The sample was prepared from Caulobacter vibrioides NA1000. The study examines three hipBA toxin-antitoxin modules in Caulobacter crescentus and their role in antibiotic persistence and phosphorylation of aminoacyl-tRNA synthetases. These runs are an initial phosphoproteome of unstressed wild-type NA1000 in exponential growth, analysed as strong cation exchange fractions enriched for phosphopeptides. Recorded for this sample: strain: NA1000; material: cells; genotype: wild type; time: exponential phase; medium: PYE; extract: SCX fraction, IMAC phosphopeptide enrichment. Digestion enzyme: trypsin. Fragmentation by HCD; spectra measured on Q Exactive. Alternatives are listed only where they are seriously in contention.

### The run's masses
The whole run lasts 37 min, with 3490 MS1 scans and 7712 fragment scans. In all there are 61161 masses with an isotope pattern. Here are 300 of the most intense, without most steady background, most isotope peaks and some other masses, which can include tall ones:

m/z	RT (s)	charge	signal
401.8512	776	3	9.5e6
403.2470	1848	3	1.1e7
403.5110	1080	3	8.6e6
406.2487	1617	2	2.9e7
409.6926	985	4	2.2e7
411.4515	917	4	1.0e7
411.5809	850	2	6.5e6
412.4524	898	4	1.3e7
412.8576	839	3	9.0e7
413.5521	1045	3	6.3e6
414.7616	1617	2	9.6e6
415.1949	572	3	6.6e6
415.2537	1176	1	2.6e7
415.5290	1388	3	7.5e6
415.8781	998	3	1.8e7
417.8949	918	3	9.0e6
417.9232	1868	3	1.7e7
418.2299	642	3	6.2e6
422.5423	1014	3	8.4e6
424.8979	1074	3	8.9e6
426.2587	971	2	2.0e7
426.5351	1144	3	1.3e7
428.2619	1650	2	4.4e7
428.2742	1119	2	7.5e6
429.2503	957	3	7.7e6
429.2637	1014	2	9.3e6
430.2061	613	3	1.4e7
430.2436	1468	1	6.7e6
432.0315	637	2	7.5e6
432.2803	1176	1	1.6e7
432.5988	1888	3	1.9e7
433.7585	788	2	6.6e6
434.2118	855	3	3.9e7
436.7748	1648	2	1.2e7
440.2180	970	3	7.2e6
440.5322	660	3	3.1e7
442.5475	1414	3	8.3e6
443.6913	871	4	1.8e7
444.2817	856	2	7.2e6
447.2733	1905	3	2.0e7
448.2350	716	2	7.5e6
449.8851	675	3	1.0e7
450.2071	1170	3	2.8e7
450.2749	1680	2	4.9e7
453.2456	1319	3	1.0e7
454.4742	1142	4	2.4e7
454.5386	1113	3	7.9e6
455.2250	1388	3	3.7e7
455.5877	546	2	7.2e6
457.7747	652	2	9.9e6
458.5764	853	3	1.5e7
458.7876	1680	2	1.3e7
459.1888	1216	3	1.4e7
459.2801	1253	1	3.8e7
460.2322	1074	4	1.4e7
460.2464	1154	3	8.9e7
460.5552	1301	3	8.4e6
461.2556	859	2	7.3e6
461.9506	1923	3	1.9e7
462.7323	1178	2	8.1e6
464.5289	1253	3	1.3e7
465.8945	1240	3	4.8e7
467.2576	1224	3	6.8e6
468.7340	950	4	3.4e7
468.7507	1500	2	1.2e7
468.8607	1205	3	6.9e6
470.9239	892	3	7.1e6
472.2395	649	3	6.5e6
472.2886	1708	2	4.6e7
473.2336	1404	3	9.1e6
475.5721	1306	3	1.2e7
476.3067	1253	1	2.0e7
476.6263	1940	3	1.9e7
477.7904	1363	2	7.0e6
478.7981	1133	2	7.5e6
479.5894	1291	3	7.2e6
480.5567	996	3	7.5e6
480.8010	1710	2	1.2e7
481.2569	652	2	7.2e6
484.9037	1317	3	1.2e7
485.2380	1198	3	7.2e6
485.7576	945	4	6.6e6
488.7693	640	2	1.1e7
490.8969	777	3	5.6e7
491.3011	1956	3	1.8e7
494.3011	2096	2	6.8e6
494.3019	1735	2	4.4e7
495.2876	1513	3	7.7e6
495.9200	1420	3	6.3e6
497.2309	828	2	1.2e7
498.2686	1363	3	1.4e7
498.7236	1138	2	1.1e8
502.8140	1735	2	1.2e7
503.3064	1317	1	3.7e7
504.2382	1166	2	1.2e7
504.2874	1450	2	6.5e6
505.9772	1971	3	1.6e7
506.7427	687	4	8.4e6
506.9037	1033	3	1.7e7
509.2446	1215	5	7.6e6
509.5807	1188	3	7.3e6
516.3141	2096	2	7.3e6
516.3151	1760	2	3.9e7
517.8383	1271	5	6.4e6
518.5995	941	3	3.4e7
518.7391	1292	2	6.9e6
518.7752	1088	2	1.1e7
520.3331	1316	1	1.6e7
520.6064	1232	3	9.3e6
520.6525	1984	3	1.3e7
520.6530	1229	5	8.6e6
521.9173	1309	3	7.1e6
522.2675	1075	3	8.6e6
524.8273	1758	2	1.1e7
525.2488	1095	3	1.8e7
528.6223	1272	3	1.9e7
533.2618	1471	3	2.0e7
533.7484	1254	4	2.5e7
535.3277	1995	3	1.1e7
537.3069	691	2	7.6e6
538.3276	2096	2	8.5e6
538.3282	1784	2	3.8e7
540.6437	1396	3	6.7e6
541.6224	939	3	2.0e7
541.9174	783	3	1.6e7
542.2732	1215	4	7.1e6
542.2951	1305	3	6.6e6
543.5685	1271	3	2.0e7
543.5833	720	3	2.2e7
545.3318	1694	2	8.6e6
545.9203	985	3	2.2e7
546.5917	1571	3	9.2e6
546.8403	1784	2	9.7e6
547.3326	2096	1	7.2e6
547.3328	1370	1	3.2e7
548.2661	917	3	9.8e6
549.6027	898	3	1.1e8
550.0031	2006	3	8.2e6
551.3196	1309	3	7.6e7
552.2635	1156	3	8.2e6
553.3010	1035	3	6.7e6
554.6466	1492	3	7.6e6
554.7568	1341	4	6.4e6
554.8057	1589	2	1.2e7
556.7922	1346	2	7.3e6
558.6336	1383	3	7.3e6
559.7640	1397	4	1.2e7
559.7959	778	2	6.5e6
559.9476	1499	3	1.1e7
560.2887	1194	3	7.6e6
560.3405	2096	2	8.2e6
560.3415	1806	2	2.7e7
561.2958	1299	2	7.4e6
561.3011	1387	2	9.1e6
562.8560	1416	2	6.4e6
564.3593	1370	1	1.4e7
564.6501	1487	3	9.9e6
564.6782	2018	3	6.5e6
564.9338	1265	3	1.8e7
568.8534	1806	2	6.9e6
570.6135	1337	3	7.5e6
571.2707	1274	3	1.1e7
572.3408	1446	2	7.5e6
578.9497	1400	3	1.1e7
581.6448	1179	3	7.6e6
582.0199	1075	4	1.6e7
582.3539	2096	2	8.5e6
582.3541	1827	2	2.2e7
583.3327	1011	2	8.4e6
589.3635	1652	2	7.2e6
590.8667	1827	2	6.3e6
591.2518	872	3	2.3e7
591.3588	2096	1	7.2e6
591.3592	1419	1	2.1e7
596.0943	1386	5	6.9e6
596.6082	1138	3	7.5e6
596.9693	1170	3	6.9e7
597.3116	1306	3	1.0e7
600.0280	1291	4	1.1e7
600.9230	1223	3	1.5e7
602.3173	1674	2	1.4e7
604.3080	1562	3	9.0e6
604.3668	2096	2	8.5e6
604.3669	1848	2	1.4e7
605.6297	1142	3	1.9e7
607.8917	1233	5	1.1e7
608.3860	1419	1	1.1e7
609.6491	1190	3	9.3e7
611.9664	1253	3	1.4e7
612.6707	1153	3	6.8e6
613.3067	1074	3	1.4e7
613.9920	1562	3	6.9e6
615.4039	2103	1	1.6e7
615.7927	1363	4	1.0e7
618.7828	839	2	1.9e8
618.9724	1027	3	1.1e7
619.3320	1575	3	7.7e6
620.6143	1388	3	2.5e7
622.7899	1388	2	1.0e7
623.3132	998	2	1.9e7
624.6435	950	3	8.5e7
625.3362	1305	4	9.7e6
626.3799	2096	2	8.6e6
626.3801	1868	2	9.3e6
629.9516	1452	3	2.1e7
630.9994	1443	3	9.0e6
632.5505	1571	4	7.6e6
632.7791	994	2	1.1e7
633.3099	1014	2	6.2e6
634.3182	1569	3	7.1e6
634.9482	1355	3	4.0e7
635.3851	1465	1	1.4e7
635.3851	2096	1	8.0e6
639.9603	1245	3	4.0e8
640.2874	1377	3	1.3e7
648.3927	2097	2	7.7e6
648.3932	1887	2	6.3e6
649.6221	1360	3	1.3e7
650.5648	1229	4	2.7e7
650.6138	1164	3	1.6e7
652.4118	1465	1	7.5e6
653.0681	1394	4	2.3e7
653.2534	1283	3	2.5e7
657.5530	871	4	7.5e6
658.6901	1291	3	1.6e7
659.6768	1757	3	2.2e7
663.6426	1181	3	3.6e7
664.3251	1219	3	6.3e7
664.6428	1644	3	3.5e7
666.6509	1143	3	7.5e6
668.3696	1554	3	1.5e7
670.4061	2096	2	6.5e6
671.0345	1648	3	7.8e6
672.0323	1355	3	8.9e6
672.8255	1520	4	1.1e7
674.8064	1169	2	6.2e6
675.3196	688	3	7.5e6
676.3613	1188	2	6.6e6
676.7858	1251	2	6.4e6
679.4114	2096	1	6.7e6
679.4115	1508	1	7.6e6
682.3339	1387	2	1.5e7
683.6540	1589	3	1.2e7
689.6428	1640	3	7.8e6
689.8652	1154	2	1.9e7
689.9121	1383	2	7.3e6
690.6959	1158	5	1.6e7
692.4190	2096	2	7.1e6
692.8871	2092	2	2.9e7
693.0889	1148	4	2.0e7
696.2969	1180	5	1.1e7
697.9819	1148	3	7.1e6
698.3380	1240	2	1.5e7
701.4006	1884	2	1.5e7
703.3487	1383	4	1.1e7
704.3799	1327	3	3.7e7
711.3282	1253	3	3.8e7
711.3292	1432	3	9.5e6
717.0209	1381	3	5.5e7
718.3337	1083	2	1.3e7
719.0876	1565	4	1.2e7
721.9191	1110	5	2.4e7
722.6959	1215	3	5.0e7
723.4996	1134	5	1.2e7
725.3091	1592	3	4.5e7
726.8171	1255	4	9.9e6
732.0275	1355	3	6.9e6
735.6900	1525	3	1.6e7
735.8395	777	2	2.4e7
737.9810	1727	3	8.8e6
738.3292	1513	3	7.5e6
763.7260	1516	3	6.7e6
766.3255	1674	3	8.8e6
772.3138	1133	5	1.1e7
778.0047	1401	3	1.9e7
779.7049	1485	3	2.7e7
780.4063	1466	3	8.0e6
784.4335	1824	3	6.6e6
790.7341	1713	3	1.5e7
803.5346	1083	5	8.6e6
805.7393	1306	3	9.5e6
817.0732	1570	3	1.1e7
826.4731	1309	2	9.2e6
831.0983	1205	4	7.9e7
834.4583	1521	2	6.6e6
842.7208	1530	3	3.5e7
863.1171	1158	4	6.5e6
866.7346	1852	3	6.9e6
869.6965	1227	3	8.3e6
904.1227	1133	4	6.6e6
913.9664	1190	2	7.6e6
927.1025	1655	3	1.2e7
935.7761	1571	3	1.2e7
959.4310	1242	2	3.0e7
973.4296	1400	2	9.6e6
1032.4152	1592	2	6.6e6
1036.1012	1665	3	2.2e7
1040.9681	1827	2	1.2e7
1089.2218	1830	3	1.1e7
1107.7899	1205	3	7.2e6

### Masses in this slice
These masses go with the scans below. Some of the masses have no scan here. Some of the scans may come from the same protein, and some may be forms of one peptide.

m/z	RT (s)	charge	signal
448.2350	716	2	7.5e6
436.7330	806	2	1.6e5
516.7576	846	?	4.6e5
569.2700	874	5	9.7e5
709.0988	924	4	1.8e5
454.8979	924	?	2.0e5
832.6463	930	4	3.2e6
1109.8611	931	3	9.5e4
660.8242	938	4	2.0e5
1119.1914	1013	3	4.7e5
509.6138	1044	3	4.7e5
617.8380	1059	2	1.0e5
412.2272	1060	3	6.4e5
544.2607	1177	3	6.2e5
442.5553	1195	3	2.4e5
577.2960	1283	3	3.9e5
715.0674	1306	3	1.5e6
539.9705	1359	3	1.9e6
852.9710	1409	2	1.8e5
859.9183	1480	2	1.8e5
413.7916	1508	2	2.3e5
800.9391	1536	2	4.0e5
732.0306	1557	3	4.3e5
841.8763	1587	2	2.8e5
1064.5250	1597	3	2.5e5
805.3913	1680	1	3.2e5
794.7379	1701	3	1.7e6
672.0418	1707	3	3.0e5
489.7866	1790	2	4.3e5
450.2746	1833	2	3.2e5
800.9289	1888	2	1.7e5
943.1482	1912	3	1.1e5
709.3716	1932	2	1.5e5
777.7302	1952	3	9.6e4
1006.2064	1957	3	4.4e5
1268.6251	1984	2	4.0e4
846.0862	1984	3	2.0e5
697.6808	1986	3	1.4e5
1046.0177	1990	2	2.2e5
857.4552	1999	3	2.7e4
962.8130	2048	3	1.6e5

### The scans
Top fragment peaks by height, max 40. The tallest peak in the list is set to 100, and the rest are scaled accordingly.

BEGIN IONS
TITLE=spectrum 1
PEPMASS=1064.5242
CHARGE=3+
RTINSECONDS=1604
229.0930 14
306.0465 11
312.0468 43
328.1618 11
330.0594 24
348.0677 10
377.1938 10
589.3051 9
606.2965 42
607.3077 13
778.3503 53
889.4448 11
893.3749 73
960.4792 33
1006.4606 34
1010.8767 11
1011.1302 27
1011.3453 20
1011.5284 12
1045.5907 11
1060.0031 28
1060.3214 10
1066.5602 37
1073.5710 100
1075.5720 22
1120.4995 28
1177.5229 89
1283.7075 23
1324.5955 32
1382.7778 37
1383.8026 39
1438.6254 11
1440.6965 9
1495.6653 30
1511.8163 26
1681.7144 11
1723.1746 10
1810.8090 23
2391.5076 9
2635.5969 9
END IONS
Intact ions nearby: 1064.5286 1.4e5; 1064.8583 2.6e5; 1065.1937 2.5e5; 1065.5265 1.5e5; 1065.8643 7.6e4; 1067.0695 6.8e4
ID: LAQEFSQRIPLVEGQGNFGNIDGDSAAAMR (prob. 99%)
From: DNA topoisomerase 4 subunit A (parC, O54478)
Matched peaks:
y3 377.19
b5 589.31
y6 606.30
y8 778.35
y9 893.37
b8 960.48
y10 1006.46
y21++ 1060.00
b9 1073.57
y11 1120.50
y12 1177.52
b11 1283.71
y13 1324.60
b12 1382.78
y14 1438.63
y15 1495.67
b13 1511.82

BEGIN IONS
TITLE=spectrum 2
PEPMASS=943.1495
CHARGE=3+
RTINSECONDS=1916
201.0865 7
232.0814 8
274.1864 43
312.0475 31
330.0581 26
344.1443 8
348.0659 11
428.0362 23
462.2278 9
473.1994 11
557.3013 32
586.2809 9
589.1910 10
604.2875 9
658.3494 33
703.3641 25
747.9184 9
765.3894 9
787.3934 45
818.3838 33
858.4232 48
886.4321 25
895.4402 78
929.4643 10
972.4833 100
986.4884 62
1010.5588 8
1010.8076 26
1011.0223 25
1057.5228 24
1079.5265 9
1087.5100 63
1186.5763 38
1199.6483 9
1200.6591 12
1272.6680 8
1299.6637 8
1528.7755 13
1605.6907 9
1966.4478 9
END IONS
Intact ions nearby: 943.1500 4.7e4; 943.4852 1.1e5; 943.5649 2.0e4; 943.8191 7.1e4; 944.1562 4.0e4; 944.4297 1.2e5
ID: VDLTAETIRVTAEEIEAGAAETPADVR (prob. 90%)
From: Histidinol dehydrogenase (hisD, Q9A5V1)
Matched peaks:
y2 274.19
y5 557.30
y6 658.35
y7 787.39
y8 858.42
y9 929.46
y10 986.49
y11 1057.52
y12 1186.58
b11 1199.65
b11 13C 1200.66
y13 1299.66
b14 1528.78

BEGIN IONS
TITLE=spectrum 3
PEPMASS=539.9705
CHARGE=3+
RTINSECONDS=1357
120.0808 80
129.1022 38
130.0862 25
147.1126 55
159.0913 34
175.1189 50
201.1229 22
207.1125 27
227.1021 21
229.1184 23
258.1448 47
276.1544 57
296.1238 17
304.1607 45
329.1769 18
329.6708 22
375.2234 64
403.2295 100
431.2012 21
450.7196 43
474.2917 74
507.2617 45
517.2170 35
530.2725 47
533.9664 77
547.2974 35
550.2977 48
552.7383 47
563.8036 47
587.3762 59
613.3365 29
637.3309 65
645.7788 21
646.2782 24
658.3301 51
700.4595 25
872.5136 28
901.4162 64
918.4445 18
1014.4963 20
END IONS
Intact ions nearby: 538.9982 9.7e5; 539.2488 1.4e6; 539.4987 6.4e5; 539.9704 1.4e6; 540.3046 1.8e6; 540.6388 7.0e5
ID: QYRVQAGDLLVVEK (prob. 99%)
From: Large ribosomal subunit protein bL21 (rplU, Q9ABB2)
Matched peaks:
y1-H2O 129.10
y1-NH3 130.09
y1 147.11
DL-CO internal 201.12
DL internal 229.12
y2-H2O 258.14
y2 276.15
b5-H2O++ 329.18
b5-NH3++ 329.67
y3 375.22
b3-NH3 431.20
b8-H2O++ 450.72
y4 474.29
b9-H2O++ 507.26
b4-NH3 530.27
p-H2O+++ 533.97
b4 547.30
b10-H2O++ 563.80
y5 587.38
b11-H2O++ 613.34
b5-NH3 658.33
y6 700.46
y8 872.51
b8-NH3 901.42
b8 918.44
b9-NH3 1014.50

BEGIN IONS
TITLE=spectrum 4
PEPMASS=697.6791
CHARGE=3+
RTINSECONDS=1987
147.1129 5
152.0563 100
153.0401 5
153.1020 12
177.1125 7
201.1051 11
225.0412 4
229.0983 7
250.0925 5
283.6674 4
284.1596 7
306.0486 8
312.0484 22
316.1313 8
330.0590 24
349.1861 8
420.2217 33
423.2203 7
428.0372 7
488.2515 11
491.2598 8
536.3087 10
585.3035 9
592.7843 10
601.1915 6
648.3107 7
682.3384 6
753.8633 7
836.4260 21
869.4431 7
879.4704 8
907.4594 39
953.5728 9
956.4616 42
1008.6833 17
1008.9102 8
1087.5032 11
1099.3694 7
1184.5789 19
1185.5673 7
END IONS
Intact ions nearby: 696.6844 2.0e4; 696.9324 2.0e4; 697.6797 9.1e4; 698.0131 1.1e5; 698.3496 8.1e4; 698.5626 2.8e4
ID: APTFAPPPGAPMSFADIFEK (prob. 99%)
From: DegP/HtrA-family serine protease (CCNA_02846, A0A0H3CA51)
Matched peaks:
y1 147.11
PMS internal 316.13
PPPG internal 349.19
PPPGA internal 420.22
y3 423.22
b5 488.25
y4 536.31
b6 585.30
y10++ 592.78
y12-NH3++ 648.31
y14++ 753.86
b9 836.43
y7 869.44
a10 879.47
b10 907.46
y8 956.46
y9 1087.50
y10 1184.58

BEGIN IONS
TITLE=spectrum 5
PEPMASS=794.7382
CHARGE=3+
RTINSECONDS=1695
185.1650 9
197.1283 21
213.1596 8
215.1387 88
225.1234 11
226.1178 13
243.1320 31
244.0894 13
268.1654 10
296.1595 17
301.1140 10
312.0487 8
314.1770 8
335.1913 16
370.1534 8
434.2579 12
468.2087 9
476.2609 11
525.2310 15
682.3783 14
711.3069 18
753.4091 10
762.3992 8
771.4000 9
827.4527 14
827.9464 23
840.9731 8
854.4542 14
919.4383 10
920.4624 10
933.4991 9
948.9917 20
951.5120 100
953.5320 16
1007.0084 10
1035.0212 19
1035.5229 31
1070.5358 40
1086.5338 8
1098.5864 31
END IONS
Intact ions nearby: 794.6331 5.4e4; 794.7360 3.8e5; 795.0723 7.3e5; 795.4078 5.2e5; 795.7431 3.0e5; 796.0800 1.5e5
ID: ELAGDGWLEANKFPTATFVSTK (prob. 99%)
From: YceI-family periplasmic protein (CCNA_03503, A0A0H3CBR8)
Matched peaks:
a2 215.14
b2-H2O 225.12
b2 243.13
b3-H2O 296.16
AGDG internal 301.11
b3 314.18
y3 335.19
y4 434.26
b5-H2O 468.21
y9++ 476.26
b6-H2O 525.23
y6 682.38
b7-H2O 711.31
y7 753.41
y14-NH3++ 762.40
y15++ 827.45
y8 854.45
y9-H2O 933.50
y17++ 948.99
y9 951.51
y19++ 1035.02
y19++ 13C 1035.52
y20++ 1070.54
y10 1098.59

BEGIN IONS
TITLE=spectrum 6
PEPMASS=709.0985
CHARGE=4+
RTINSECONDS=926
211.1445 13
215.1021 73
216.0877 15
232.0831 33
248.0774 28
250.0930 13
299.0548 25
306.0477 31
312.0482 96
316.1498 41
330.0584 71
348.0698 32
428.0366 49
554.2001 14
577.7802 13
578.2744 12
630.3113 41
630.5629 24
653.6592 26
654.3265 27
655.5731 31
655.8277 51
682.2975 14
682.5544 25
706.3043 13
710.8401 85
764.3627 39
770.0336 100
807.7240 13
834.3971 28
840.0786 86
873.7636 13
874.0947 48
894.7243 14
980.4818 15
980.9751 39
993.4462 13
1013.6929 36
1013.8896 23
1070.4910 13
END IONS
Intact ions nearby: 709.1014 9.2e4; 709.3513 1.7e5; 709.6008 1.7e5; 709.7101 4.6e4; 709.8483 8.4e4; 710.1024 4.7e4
ID: no confident match

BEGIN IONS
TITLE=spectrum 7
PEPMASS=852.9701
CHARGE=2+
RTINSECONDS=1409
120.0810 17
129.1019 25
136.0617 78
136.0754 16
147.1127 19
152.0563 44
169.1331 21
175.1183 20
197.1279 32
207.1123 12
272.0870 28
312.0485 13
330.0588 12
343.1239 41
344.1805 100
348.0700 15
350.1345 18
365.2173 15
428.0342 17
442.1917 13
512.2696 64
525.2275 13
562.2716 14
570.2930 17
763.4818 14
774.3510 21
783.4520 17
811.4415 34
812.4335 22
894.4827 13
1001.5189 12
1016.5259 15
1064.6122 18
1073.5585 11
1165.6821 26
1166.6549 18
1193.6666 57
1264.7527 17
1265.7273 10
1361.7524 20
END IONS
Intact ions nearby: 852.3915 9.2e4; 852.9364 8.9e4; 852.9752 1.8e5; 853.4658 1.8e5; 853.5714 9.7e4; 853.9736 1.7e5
ID: ARGLGDAAVPATIPAPVE (prob. 70%) / anything else (prob. 30%)
From: Large ribosomal subunit protein bL21 (rplU, Q9ABB2), if the peptide is right
Matched peaks:
y3 344.18
PAPV internal 365.22
y5 512.27
b6 570.29
b9 811.44
y9 894.48
y11 1064.61
b13 1193.67
b15 1361.75

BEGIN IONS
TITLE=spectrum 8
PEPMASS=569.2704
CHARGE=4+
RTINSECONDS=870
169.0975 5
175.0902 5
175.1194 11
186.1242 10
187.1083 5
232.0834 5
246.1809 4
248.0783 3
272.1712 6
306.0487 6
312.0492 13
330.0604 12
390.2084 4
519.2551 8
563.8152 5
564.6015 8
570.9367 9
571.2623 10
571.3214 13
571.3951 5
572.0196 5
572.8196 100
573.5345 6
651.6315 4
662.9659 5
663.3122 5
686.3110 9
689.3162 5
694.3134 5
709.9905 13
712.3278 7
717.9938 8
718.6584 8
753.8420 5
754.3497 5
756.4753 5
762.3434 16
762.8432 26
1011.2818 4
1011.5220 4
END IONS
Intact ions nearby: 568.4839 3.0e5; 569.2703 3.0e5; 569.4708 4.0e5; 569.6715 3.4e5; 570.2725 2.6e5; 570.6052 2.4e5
ID: none found

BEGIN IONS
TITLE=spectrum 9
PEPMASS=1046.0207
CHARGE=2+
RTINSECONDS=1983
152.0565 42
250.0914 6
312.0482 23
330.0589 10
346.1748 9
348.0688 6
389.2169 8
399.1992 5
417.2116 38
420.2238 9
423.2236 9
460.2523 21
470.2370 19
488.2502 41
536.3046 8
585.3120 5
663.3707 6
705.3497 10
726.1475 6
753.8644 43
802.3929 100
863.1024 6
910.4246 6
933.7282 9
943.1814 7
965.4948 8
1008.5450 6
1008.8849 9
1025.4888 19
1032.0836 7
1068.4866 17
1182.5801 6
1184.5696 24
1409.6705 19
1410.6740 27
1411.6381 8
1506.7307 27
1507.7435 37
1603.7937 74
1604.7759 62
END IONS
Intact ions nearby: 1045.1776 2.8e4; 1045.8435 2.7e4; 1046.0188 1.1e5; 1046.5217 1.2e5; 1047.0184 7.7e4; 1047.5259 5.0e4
Same neutral mass as scan 4, at another charge and at about the same time. Shared peaks include that scan's b5, b6, y3, y4, y10 and y14++.
ID: APTFAPPPGAPMSFADIFEK (prob. 90%)
From: DegP/HtrA-family serine protease (CCNA_02846, A0A0H3CA51)
Matched peaks:
PTF internal 346.17
a4 389.22
b4-H2O 399.20
b4 417.21
PPPGA internal 420.22
y3 423.22
a5 460.25
b5-H2O 470.24
b5 488.25
y4 536.30
b6 585.31
y13++ 705.35
y14++ 753.86
y15++ 802.39
y10 1184.57
y13 1409.67
y13 13C 1410.67
y14 1506.73
y14 13C 1507.74
y15 1603.79

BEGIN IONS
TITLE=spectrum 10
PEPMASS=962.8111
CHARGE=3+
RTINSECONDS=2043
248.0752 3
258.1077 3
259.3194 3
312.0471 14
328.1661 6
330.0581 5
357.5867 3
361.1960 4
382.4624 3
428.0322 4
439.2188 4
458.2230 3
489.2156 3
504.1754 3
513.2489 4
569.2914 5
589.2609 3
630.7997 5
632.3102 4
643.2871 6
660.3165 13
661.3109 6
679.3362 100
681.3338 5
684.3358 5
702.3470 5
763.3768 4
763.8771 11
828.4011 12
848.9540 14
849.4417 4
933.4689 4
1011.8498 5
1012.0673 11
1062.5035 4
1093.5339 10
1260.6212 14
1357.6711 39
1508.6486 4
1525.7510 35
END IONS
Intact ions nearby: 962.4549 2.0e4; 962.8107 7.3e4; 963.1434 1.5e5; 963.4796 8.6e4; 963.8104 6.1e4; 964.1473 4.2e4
ID: GMDTLALPMVANFPAPPTEEASTAIWR (prob. 90%)
From: Soluble lytic murein transglycosylase SdpA (sdpA, A0A0H3C7P1)
Matched peaks:
PMV internal 328.17
y2 361.20
PMVAN internal 513.25
b6 589.26
y11++ 630.80
PMVANF internal 660.32
y12++ 679.34
b7-H2O 684.34
b7 702.35
y14++ 763.38
y15-NH3++ 828.40
y8 933.47
y9 1062.50
y11 1260.62
y12 1357.67
y14 1525.75

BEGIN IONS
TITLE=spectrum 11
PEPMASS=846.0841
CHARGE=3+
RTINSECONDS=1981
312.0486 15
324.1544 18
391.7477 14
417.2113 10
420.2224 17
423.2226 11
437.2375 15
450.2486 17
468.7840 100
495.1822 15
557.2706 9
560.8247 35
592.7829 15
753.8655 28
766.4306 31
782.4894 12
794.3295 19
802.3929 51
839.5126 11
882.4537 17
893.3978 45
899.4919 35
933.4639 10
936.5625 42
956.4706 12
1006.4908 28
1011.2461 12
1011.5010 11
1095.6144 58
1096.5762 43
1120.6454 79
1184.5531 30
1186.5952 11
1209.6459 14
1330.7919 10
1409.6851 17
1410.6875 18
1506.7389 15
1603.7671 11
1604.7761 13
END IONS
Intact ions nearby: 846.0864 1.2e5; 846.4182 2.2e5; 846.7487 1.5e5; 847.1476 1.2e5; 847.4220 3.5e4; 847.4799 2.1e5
Compared with scan 9, this peptide measures about 445.20 Da heavier. The peaks in common include scan 9's y3, y10, y13, y14, y14++, y15 and y15++. Moved by the same mass: scan 9's b5 to 933.46 (b10 here).
ID: VSTASAPTFAPPPGAPMSFADIFEK (prob. 90%)
From: DegP/HtrA-family serine protease (CCNA_02846, A0A0H3CA51)
Matched peaks:
APTF internal 417.21
PPPGA internal 420.22
y3 423.22
y10++ 592.78
y14++ 753.87
y15++ 802.39
b10 933.46
y8 956.47
y10 1184.55
y13 1409.69
y13 13C 1410.69
y14 1506.74
y15 1603.77
y15 13C 1604.78

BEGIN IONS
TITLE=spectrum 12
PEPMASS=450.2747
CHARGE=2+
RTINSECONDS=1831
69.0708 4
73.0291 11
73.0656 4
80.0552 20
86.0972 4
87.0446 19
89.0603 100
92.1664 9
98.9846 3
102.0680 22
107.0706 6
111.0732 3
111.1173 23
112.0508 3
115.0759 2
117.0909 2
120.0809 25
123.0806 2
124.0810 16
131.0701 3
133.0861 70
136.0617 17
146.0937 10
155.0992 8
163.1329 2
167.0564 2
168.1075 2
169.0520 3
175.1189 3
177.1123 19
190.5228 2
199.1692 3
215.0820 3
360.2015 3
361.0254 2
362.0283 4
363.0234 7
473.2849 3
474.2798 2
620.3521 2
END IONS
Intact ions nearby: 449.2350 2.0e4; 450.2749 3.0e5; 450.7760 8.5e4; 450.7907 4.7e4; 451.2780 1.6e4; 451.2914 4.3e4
ID: ELLARAAR (prob. 25%) / anything else (prob. 75%)
From: histidine kinase (CA606_01760, A0A290MGM0), if the peptide is right
Matched peaks:
immonium L/I 86.10
y1 175.12
y4 473.28

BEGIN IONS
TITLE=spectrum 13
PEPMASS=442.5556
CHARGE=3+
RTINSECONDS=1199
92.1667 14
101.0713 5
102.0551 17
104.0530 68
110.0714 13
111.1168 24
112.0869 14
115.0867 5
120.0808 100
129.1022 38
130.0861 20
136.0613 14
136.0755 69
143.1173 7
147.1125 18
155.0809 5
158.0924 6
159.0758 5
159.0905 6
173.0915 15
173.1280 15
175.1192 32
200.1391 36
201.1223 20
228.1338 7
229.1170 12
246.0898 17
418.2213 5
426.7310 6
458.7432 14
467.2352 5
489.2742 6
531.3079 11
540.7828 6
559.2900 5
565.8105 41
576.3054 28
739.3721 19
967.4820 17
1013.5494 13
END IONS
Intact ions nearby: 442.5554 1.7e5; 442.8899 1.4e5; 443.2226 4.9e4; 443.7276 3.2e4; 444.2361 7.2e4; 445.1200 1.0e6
ID: MNIDLYSDRAK (prob. 99%)
From: Chaperone protein ClpB (clpB, Q9A9T4)
Matched peaks:
immonium M 104.05
immonium R-NH3 112.09
y1-H2O 129.10
y1-NH3 130.09
immonium Y 136.08
y1 147.11
y2-H2O 200.14
y2-NH3 201.12
b2 246.09
y7-NH3++ 418.22
y7++ 426.73
y4 489.27
y9++ 540.78
y5 576.31
y6 739.37
y8 967.48

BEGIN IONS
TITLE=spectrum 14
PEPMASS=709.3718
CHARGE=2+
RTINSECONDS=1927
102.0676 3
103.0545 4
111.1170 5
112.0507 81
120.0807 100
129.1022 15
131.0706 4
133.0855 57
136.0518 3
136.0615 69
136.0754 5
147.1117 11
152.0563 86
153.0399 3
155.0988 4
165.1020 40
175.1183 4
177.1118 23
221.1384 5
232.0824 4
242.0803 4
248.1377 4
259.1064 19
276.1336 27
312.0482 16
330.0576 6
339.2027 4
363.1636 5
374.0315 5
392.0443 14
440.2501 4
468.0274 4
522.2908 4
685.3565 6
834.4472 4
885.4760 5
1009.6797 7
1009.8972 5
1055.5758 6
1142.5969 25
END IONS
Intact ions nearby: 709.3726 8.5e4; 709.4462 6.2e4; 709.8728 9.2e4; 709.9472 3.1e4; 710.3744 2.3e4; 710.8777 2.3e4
ID: FQSGLSIYDFIK (prob. 99%)
From: Histidinol dehydrogenase (hisD, Q9A5V1)
Matched peaks:
immonium F 120.08
y1-H2O 129.10
immonium Y 136.08
y1 147.11
a2 248.14
b2-NH3 259.11
b2 276.13
b3 363.16
y4 522.29
y5 685.36
y7 885.48
y9 1055.58
y10 1142.60

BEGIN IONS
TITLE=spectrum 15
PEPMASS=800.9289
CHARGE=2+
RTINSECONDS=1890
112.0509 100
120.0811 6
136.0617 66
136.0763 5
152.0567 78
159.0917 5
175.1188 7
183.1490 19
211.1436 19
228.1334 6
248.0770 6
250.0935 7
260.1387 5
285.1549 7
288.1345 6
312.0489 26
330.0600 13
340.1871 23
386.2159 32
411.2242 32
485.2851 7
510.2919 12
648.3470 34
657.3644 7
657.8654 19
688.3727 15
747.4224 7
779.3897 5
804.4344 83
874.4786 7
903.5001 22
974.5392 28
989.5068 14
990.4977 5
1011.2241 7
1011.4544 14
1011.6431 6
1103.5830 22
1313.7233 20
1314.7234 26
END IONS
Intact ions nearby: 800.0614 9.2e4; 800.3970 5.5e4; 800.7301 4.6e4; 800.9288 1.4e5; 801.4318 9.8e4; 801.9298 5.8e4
ID: WTPLEAVGVYVPGGR (prob. 99%)
From: Histidinol dehydrogenase (hisD, Q9A5V1)
Matched peaks:
immonium Y 136.08
immonium W 159.09
y1 175.12
AVG internal 228.13
a2 260.14
b2 288.13
PLE internal 340.19
y4 386.22
PLEA internal 411.22
y5 485.29
PLEAV internal 510.29
y6 648.35
y13++ 657.36
y7 747.42
y8 804.43
y9 903.50
y10 974.54
y11 1103.58
y13 1313.72
y13 13C 1314.72

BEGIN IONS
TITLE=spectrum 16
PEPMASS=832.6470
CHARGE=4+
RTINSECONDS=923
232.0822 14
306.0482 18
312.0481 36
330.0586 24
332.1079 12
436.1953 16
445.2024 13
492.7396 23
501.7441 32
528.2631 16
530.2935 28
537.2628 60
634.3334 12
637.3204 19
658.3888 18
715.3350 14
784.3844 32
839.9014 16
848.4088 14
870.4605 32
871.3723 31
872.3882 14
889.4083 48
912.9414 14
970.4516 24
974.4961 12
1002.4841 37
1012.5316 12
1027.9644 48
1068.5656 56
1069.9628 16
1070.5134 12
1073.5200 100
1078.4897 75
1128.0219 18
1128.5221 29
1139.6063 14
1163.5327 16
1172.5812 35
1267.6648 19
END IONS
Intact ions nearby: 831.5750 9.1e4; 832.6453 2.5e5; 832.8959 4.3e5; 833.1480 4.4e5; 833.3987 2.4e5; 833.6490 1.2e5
ID: SGTRPSESSLAVTDDEQGQDGAAPTPDKPASQK (prob. 99%)
From: DegP/HtrA-family serine protease (CCNA_02846, A0A0H3CA51)
Matched peaks:
TDD internal 332.11
b9-H2O++ 436.20
b9++ 445.20
b10-H2O++ 492.74
b10++ 501.74
b11-H2O++ 528.26
y5 530.29
b11++ 537.26
y13++ 634.33
b13++ 637.32
y6 658.39
b7 715.34
y16++ 784.38
y17-NH3++ 839.90
y17++ 848.41
y8 870.46
b9 889.41
y18++ 912.94
y19++ 970.45
b10 1002.48
y20++ 1027.96
y10 1068.57
y21-NH3++ 1069.96
b11 1073.52
y21++ 1078.49
y22++ 1128.02
y22++ 13C 1128.52
y11 1139.61
y23++ 1163.53
b12 1172.58
y13 1267.66

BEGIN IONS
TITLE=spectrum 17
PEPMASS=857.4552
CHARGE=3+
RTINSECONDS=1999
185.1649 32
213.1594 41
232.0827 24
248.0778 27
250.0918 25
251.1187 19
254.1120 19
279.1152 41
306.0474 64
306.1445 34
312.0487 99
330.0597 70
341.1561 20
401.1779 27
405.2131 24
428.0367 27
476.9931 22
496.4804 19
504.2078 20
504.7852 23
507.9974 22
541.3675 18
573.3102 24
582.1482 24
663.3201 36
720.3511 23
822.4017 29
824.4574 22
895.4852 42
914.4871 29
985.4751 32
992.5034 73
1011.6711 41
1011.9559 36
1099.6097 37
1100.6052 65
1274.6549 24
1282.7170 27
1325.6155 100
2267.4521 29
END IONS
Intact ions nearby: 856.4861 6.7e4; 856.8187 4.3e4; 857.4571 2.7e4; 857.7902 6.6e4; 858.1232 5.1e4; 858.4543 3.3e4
ID: IVASGGPELALQLEAEGYDRIVGAAA (prob. 60%) / anything else (prob. 40%)
From: ATP-dependent transporter SufC (sufC, A0A0H3C8K7), if the peptide is right
Matched peaks:
a2 185.16
b2 213.16
b9 824.46
b10 895.49
y10 992.50

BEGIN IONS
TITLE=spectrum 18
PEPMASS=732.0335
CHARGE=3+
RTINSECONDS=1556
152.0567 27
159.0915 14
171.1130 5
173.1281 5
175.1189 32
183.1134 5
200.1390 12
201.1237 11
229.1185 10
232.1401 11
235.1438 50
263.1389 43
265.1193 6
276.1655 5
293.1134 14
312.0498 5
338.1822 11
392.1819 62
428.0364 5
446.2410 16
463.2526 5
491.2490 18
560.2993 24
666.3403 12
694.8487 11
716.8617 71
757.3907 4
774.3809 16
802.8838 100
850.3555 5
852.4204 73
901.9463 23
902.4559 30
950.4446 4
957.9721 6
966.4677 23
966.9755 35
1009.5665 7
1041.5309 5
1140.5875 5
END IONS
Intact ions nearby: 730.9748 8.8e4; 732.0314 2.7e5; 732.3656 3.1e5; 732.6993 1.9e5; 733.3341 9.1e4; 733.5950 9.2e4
ID: VYEVVGDTPDLDIARFNDR (prob. 99%)
From: Beta/gamma crystallin family protein (CCNA_01076, A0A0H3C6F3)
Matched peaks:
y1 175.12
EV-CO internal 201.12
EV internal 229.12
a2 235.14
b2 263.14
YE-CO internal 265.12
YE internal 293.11
b3 392.18
y7++ 446.24
a4 463.25
b4 491.25
y9++ 560.30
y11++ 666.34
y12++ 716.86
y13++ 774.38
y14++ 802.88
y15++ 852.42
y16++ 901.95
y16++ 13C 902.46
y17-NH3++ 957.97
y17++ 966.47
y17++ 13C 966.98

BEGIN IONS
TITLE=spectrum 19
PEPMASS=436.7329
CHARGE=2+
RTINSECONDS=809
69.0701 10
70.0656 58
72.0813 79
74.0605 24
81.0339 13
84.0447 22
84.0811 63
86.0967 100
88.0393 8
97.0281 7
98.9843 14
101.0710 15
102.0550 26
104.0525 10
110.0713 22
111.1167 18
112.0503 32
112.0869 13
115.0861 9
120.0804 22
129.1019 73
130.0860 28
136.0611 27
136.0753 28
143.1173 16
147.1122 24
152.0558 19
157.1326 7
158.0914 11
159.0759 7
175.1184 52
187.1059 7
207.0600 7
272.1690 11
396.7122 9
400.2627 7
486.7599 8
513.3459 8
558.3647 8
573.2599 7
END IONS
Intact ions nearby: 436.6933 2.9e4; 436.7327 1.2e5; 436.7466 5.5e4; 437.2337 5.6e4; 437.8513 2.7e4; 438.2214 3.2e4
ID: unknown

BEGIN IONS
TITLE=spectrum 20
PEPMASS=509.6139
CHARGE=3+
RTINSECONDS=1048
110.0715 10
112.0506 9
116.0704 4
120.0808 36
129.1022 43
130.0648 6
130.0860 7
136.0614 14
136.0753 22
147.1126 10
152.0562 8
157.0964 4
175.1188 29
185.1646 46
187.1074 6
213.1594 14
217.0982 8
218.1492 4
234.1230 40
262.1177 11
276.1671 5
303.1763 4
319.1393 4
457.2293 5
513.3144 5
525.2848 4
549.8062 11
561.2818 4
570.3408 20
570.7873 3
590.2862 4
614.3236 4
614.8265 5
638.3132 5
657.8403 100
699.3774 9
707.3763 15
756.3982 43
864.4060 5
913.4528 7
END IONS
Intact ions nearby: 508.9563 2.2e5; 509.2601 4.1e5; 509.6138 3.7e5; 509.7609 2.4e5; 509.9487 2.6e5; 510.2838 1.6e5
ID: IVSEGVNALRSPER (prob. 90%)
From: ATP-dependent transporter SufC (sufC, A0A0H3C8K7)
Matched peaks:
y1 175.12
a2 185.16
b2 213.16
y10++ 549.81
y11++ 614.32
y11++ 13C 614.83
y12++ 657.84
y13++ 707.38

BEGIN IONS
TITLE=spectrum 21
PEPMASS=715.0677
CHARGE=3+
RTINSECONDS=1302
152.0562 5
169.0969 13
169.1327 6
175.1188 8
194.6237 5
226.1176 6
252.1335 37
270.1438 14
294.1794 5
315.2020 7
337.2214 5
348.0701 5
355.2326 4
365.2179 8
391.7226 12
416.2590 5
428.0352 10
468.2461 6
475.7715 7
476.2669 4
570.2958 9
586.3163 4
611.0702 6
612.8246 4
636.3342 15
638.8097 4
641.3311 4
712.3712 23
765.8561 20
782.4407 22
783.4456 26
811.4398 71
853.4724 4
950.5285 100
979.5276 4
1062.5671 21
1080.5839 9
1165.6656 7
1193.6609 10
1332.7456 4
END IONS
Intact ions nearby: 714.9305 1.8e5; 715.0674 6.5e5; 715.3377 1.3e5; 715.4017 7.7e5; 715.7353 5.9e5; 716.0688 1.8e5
ID: ARGLGDAAVPATIPAPVEAAPAK (prob. 99%)
From: Large ribosomal subunit protein bL21 (rplU, Q9ABB2)
Matched peaks:
PA internal 169.10
PAT-H2O internal 252.13
PAT internal 270.14
y3 315.20
PAPV internal 365.22
y8++ 391.72
PVEAA internal 468.25
y10++ 475.77
b6 570.30
y6 586.32
b7 641.33
b8 712.37
y8 782.44
a9 783.45
b9 811.44
y9 853.47
y10 950.53
b11 979.53
b12-H2O 1062.57
b12 1080.58
a13 1165.67
b13 1193.66
y14 1332.75

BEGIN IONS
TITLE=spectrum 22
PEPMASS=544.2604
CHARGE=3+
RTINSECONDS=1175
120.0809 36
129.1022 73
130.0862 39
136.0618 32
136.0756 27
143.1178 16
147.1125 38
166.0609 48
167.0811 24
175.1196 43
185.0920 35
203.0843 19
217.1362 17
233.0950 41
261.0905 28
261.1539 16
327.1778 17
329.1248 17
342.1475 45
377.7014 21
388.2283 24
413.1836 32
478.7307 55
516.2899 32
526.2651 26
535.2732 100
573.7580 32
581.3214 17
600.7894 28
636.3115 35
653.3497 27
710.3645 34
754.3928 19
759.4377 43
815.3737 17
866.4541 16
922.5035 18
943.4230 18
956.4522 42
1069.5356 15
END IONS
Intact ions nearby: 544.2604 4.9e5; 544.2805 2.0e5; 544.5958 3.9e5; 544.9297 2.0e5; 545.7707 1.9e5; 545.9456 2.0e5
ID: EMVAMLSDTHQAAAR (prob. 99%)
From: Soluble lytic murein transglycosylase SdpA (sdpA, A0A0H3C7P1)
Matched peaks:
y1 175.12
AM internal 203.08
a2 233.10
b2 261.09
y6++ 327.18
b3-H2O 342.15
y7++ 377.70
y4 388.23
b4-H2O 413.18
y9++ 478.73
y5 516.29
y10-H2O++ 526.27
y10++ 535.27
y11++ 600.79
y12++ 636.31
y6 653.35
y7 754.39
y9 956.45
y10 1069.54

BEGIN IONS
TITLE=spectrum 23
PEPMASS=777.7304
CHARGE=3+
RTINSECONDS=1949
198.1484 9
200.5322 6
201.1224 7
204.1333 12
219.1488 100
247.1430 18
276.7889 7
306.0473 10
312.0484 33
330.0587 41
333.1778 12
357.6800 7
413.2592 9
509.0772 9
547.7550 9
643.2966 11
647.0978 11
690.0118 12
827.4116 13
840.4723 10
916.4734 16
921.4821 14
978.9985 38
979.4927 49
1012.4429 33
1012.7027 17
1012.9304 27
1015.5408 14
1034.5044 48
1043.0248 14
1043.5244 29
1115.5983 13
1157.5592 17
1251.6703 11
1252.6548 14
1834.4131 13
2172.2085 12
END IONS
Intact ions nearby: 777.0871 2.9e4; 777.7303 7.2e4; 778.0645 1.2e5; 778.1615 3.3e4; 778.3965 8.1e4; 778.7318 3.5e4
ID: FVQDGFSWLHVVDLNGAIEGK (prob. 90%)
From: 1-(5-phosphoribosyl)-5-[(5-phosphoribosylamino)methylideneamino] imidazole-4-carboxamide isomerase (hisA, Q9A230)
Matched peaks:
y2 204.13
a2 219.15
b2 247.14
y3 333.18
y9 916.47
y17++ 921.48
y18++ 979.00
y18++ 13C 979.49
y10 1015.54
y19-NH3++ 1034.50
y19++ 1043.02
y19++ 13C 1043.52
y12 1251.67

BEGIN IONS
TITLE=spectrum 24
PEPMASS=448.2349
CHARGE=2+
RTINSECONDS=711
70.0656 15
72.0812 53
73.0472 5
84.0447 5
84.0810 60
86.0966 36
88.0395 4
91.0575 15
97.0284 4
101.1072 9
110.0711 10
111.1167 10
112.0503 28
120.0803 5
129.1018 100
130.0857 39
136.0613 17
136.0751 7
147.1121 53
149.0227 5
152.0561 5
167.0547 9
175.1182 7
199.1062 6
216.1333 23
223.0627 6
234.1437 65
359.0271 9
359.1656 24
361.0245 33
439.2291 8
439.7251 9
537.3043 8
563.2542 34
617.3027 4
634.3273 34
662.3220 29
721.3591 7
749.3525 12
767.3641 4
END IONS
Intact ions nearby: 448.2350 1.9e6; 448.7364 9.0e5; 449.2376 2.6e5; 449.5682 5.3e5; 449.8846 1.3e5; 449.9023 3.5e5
ID: RSDFGVSK (prob. 98%)
From: YceI-family periplasmic protein (CCNA_03503, A0A0H3CBR8)
Matched peaks:
immonium V 72.08
immonium K-NH3 84.08
immonium D 88.04
immonium K 101.11
immonium F 120.08
y1-H2O 129.10
y1-NH3 130.09
y1 147.11
y2-H2O 216.13
y2 234.14
b3 359.17
p-H2O++ 439.23
y5 537.30
b5 563.25
a6 634.33
b6 662.32
a7 721.36
b7 749.35

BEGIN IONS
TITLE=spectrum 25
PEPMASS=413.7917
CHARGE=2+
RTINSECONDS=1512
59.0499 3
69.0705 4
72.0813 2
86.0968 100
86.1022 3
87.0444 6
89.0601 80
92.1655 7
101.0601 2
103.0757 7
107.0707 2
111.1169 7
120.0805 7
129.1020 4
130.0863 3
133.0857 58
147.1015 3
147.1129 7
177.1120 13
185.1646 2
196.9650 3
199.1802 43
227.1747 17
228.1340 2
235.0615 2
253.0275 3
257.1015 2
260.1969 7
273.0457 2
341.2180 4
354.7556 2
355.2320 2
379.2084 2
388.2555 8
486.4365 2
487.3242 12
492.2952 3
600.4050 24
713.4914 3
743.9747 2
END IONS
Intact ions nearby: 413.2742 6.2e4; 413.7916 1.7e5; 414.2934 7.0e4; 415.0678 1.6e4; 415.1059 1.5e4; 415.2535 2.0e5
ID: LLIVGALK (prob. 99%)
From: Soluble lytic murein transglycosylase SdpA (sdpA, A0A0H3C7P1)
Matched peaks:
immonium V 72.08
immonium L/I 86.10
y1-H2O 129.10
y1-NH3 130.09
y1 147.11
a2 199.18
b2 227.17
VGA internal 228.13
y2 260.20
IVGA internal 341.22
y4 388.26
y5 487.32
y6 600.41
y7 713.49

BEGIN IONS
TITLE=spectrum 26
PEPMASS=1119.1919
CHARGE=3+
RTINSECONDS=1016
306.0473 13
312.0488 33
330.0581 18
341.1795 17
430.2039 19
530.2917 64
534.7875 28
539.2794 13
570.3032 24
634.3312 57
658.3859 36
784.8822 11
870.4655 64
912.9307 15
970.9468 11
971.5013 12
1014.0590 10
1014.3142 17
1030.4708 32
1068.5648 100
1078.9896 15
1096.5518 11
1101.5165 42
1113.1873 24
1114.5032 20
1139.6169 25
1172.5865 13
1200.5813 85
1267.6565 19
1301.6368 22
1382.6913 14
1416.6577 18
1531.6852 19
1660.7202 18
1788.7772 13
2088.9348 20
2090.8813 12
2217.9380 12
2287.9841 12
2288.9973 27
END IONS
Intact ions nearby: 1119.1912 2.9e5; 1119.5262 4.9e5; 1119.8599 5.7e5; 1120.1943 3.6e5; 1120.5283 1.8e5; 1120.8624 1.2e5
Relative to scan 16, the neutral mass is about 27.99 Da heavier. The peaks in common include scan 16's y5, y6, y8, y10, y11, y13, y13++ and y18++. Moved by the same mass: scan 16's b10 to 1030.47, b11 to 1101.52, b12 to 1200.58.
ID: [+27.9949]-SGTRPSESSLAVTDDEQGQDGAAPTPDKPASQK (prob. 80%) / anything else (prob. 20%)
From: DegP/HtrA-family serine protease (CCNA_02846, A0A0H3CA51), if the peptide is right
Matched peaks:
PDK internal 341.18
b4 430.20
y5 530.29
y10++ 534.79
PTPDK internal 539.28
y11++ 570.30
y13++ 634.33
y6 658.39
y8 870.47
y18++ 912.93
y9 971.50
b10 1030.47
y10 1068.56
b11 1101.52
p-H2O+++ 1113.19
y11 1139.62
a12 1172.59
b12 1200.58
y13 1267.66
b13 1301.64
y14 1382.69
b14 1416.66
b15 1531.69
b16 1660.72
b17 1788.78
b23 2287.98
b23 13C 2289.00

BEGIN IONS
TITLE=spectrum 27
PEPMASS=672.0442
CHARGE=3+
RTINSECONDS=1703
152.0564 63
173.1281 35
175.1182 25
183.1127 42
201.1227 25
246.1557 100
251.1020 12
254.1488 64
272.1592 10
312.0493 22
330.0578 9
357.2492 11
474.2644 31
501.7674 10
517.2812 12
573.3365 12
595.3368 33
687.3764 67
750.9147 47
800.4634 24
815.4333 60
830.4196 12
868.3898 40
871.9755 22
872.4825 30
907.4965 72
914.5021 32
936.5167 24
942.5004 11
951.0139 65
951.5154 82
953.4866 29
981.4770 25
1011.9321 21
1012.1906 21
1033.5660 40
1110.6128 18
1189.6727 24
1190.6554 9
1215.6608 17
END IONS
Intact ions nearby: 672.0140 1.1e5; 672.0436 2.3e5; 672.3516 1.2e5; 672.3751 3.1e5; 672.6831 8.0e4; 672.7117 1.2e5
ID: LSALESRFPVNINVLDAR (prob. 99%)
From: DNA topoisomerase 4 subunit A (parC, O54478)
Matched peaks:
a2 173.13
y1 175.12
b2-H2O 183.11
b2 201.12
y2 246.16
b3-H2O 254.15
b3 272.16
y4 474.26
y5 573.34
y6 687.38
y13++ 750.91
y7 800.46
y14++ 815.43
y15++ 871.98
y15++ 13C 872.48
y16++ 907.50
y8 914.50
y17-NH3++ 942.50
y17++ 951.01
y17++ 13C 951.52
y10 1110.61
Probably co-isolated: RDYQSFAIPGVASTFNLK, charge 3, m/z 672.02; its peaks: b7 868.39, y9 936.52, b8 981.48, y10 1033.57

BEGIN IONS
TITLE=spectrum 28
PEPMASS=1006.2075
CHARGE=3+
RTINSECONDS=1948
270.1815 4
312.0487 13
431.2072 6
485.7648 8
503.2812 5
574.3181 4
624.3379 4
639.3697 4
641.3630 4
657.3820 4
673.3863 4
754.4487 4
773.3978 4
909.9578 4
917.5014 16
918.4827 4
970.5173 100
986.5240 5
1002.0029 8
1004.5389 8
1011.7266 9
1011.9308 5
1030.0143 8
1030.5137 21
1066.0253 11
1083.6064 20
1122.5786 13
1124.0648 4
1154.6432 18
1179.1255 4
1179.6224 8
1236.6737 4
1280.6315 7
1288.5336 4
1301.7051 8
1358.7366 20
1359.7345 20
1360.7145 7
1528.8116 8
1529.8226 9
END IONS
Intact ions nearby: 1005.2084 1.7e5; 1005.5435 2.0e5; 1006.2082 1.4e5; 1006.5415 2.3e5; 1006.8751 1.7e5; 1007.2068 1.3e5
ID: VIGVNSAIYSPSGGSVGIGFAIPAEVAEGVAK (prob. 90%)
From: DegP/HtrA-family serine protease (CCNA_02846, A0A0H3CA51)
Matched peaks:
b3 270.18
y10++ 485.76
y5 503.28
y6 574.32
b7-NH3 624.34
b7 641.36
y7 673.39
b8 754.45
b9 917.50
y10 970.52
b10-H2O 986.52
b10 1004.54
y11 1083.61
y12 1154.64
y25-H2O++ 1179.62
y13 1301.71
y14 1358.74
y14 13C 1359.73
y16 1528.81
y16 13C 1529.82

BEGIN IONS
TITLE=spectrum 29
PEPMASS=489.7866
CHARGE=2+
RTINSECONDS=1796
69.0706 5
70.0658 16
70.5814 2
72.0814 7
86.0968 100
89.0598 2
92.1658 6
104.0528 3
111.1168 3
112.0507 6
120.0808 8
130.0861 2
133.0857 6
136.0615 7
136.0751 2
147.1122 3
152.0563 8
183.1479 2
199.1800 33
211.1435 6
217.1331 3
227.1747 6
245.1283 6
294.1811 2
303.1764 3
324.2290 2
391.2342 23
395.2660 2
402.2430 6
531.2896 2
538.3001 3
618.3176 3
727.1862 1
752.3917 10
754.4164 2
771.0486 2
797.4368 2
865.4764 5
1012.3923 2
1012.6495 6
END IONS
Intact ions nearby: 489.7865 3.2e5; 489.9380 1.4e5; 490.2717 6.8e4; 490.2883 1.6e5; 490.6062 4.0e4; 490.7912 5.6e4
ID: IIDVFPFK (prob. 99%)
From: DNA topoisomerase 4 subunit A (parC, O54478)
Matched peaks:
immonium P 70.07
immonium V 72.08
immonium L/I 86.10
immonium F 120.08
y1-NH3 130.09
y1 147.11
a2 199.18
FP-CO internal 217.13
b2 227.17
FP internal 245.13
y2 294.18
y3 391.23
y4 538.30
y6 752.39
y7 865.48

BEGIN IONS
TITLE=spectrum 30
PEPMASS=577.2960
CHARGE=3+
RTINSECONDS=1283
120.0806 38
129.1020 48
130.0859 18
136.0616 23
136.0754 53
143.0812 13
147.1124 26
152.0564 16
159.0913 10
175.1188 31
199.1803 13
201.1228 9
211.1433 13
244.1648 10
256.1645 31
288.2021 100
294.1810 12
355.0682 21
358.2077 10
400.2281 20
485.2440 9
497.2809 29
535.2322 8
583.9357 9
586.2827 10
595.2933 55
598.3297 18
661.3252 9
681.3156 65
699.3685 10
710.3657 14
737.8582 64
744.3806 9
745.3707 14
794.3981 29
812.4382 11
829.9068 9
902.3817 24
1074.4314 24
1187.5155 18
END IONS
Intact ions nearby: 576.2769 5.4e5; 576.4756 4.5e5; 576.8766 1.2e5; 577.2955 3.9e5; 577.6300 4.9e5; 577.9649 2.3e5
ID: AALLGDVRDESAEDIR (prob. 90%)
From: DNA topoisomerase 4 subunit A (parC, O54478)
Matched peaks:
b2 143.08
y1 175.12
b3 256.16
y2 288.20
y5-NH3 586.28
y10++ 595.29
y12++ 681.32
y13++ 737.86
y14++ 794.40

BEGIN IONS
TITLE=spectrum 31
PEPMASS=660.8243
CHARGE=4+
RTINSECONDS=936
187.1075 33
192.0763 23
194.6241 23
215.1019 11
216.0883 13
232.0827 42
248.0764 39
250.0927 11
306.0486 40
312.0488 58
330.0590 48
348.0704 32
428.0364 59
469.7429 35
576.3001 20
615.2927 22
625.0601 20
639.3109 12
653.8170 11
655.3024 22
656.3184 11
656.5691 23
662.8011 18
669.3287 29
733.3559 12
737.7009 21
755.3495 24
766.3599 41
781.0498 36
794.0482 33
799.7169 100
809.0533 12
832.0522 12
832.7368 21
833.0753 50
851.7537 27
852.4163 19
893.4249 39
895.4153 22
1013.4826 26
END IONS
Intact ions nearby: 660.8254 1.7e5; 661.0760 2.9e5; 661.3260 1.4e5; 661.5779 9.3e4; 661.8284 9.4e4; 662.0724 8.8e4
ID: no reliable match

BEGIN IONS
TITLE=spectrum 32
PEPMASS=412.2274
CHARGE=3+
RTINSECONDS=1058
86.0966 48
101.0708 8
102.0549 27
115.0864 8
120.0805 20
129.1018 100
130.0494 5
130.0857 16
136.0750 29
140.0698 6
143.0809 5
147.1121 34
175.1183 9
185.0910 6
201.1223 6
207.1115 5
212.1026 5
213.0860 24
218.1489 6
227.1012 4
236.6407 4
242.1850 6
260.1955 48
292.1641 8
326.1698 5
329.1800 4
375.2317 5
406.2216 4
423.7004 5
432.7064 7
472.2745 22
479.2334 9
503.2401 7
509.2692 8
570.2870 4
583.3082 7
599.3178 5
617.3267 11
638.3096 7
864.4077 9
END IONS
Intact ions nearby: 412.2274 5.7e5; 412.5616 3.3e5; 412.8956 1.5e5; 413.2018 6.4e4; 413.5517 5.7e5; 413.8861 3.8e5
ID: QTYKIEPDIK (prob. 90%)
From: DegP/HtrA-family serine protease (CCNA_02846, A0A0H3CA51)
Matched peaks:
immonium L/I 86.10
a1 101.07
immonium E 102.05
y1-H2O 129.10
y1-NH3 130.09
immonium Y 136.08
y1 147.11
b2-H2O 212.10
b2-NH3 213.09
EP internal 227.10
y4++ 236.64
y2-H2O 242.19
y2 260.20
YK internal 292.16
PDI internal 326.17
p-H2O+++ 406.22
y4 472.27
b8-H2O++ 479.23
y5-H2O 583.31
b5-NH3 617.33

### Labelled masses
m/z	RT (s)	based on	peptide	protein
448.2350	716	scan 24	RSDFGVSK	YceI-family periplasmic protein (A0A0H3CBR8)
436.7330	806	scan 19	unknown	-
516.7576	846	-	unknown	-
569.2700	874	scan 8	unknown	-
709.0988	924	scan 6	unknown	-
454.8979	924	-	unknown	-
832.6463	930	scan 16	SGTRPSESSLAVTDDEQGQDGAAPTPDKPASQK	DegP/HtrA-family serine protease (A0A0H3CA51)
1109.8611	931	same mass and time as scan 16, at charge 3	SGTRPSESSLAVTDDEQGQDGAAPTPDKPASQK	DegP/HtrA-family serine protease (A0A0H3CA51)
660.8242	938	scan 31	unknown	-
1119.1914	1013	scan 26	[+27.9949]-SGTRPSESSLAVTDDEQGQDGAAPTPDKPASQK (uncertain)	DegP/HtrA-family serine protease (A0A0H3CA51), if the peptide is right
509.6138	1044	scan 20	IVSEGVNALRSPER	sufC
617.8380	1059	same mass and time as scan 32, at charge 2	QTYKIEPDIK	DegP/HtrA-family serine protease (A0A0H3CA51)
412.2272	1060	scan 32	QTYKIEPDIK	DegP/HtrA-family serine protease (A0A0H3CA51)
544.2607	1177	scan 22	EMVAMLSDTHQAAAR	sdpA
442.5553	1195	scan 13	MNIDLYSDRAK	clpB
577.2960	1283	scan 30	AALLGDVRDESAEDIR	parC
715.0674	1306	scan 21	ARGLGDAAVPATIPAPVEAAPAK	rplU
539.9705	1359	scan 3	QYRVQAGDLLVVEK	rplU
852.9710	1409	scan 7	ARGLGDAAVPATIPAPVE (uncertain)	rplU, if the peptide is right
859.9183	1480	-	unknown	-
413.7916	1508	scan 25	LLIVGALK	sdpA
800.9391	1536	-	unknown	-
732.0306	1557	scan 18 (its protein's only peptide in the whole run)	VYEVVGDTPDLDIARFNDR	Beta/gamma crystallin family protein (A0A0H3C6F3) (rests on one peptide)
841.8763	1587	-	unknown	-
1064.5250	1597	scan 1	LAQEFSQRIPLVEGQGNFGNIDGDSAAAMR	parC
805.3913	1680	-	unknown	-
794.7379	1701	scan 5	ELAGDGWLEANKFPTATFVSTK	YceI-family periplasmic protein (A0A0H3CBR8)
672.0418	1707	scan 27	LSALESRFPVNINVLDAR	parC
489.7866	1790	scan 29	IIDVFPFK	parC
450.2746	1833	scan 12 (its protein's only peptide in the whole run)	ELLARAAR (only a guess)	histidine kinase (A0A290MGM0), if the peptide is right (rests on one peptide)
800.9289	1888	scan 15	WTPLEAVGVYVPGGR	hisD
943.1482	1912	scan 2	VDLTAETIRVTAEEIEAGAAETPADVR	hisD
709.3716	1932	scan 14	FQSGLSIYDFIK	hisD
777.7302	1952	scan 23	FVQDGFSWLHVVDLNGAIEGK	hisA
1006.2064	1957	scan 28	VIGVNSAIYSPSGGSVGIGFAIPAEVAEGVAK	DegP/HtrA-family serine protease (A0A0H3CA51)
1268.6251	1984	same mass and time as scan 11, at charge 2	VSTASAPTFAPPPGAPMSFADIFEK	DegP/HtrA-family serine protease (A0A0H3CA51)
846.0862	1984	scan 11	VSTASAPTFAPPPGAPMSFADIFEK	DegP/HtrA-family serine protease (A0A0H3CA51)
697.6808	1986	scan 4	APTFAPPPGAPMSFADIFEK	DegP/HtrA-family serine protease (A0A0H3CA51)
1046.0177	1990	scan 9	APTFAPPPGAPMSFADIFEK	DegP/HtrA-family serine protease (A0A0H3CA51)
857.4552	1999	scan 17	IVASGGPELALQLEAEGYDRIVGAAA (uncertain)	sufC, if the peptide is right
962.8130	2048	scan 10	GMDTLALPMVANFPAPPTEEASTAIWR	sdpA

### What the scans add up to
- Scans 1, 27, 29 and 30: 4 peptides of DNA topoisomerase 4 subunit A (parC, O54478). These scans cover residues 102-131, 296-311, 333-350 and 611-618 of its 759 residues.
- Scans 2, 14 and 15: 3 peptides of Histidinol dehydrogenase (hisD, Q9A5V1). These scans cover residues 58-84, 120-134 and 374-385 of its 428 residues.
- Scans 3 and 21: 2 peptides of Large ribosomal subunit protein bL21 (rplU, Q9ABB2). These scans cover residues 11-24 and 126-148 of its 171 residues. Scan 7 may belong here too.
- Scans 4, 9, 11, 16, 28 and 32: 5 peptides of DegP/HtrA-family serine protease (CCNA_02846, A0A0H3CA51). These scans cover residues 43-67, 267-298, 400-432 and 449-458 of its 530 residues. Scan 26 may belong here too.
- Scans 5 and 24: 2 peptides of YceI-family periplasmic protein (CCNA_03503, A0A0H3CBR8). These scans cover residues 111-132 and 186-193 of its 213 residues.
- Scans 10, 22 and 25: 3 peptides of Soluble lytic murein transglycosylase SdpA (sdpA, A0A0H3C7P1). These scans cover residues 224-238, 279-305 and 309-316 of its 699 residues.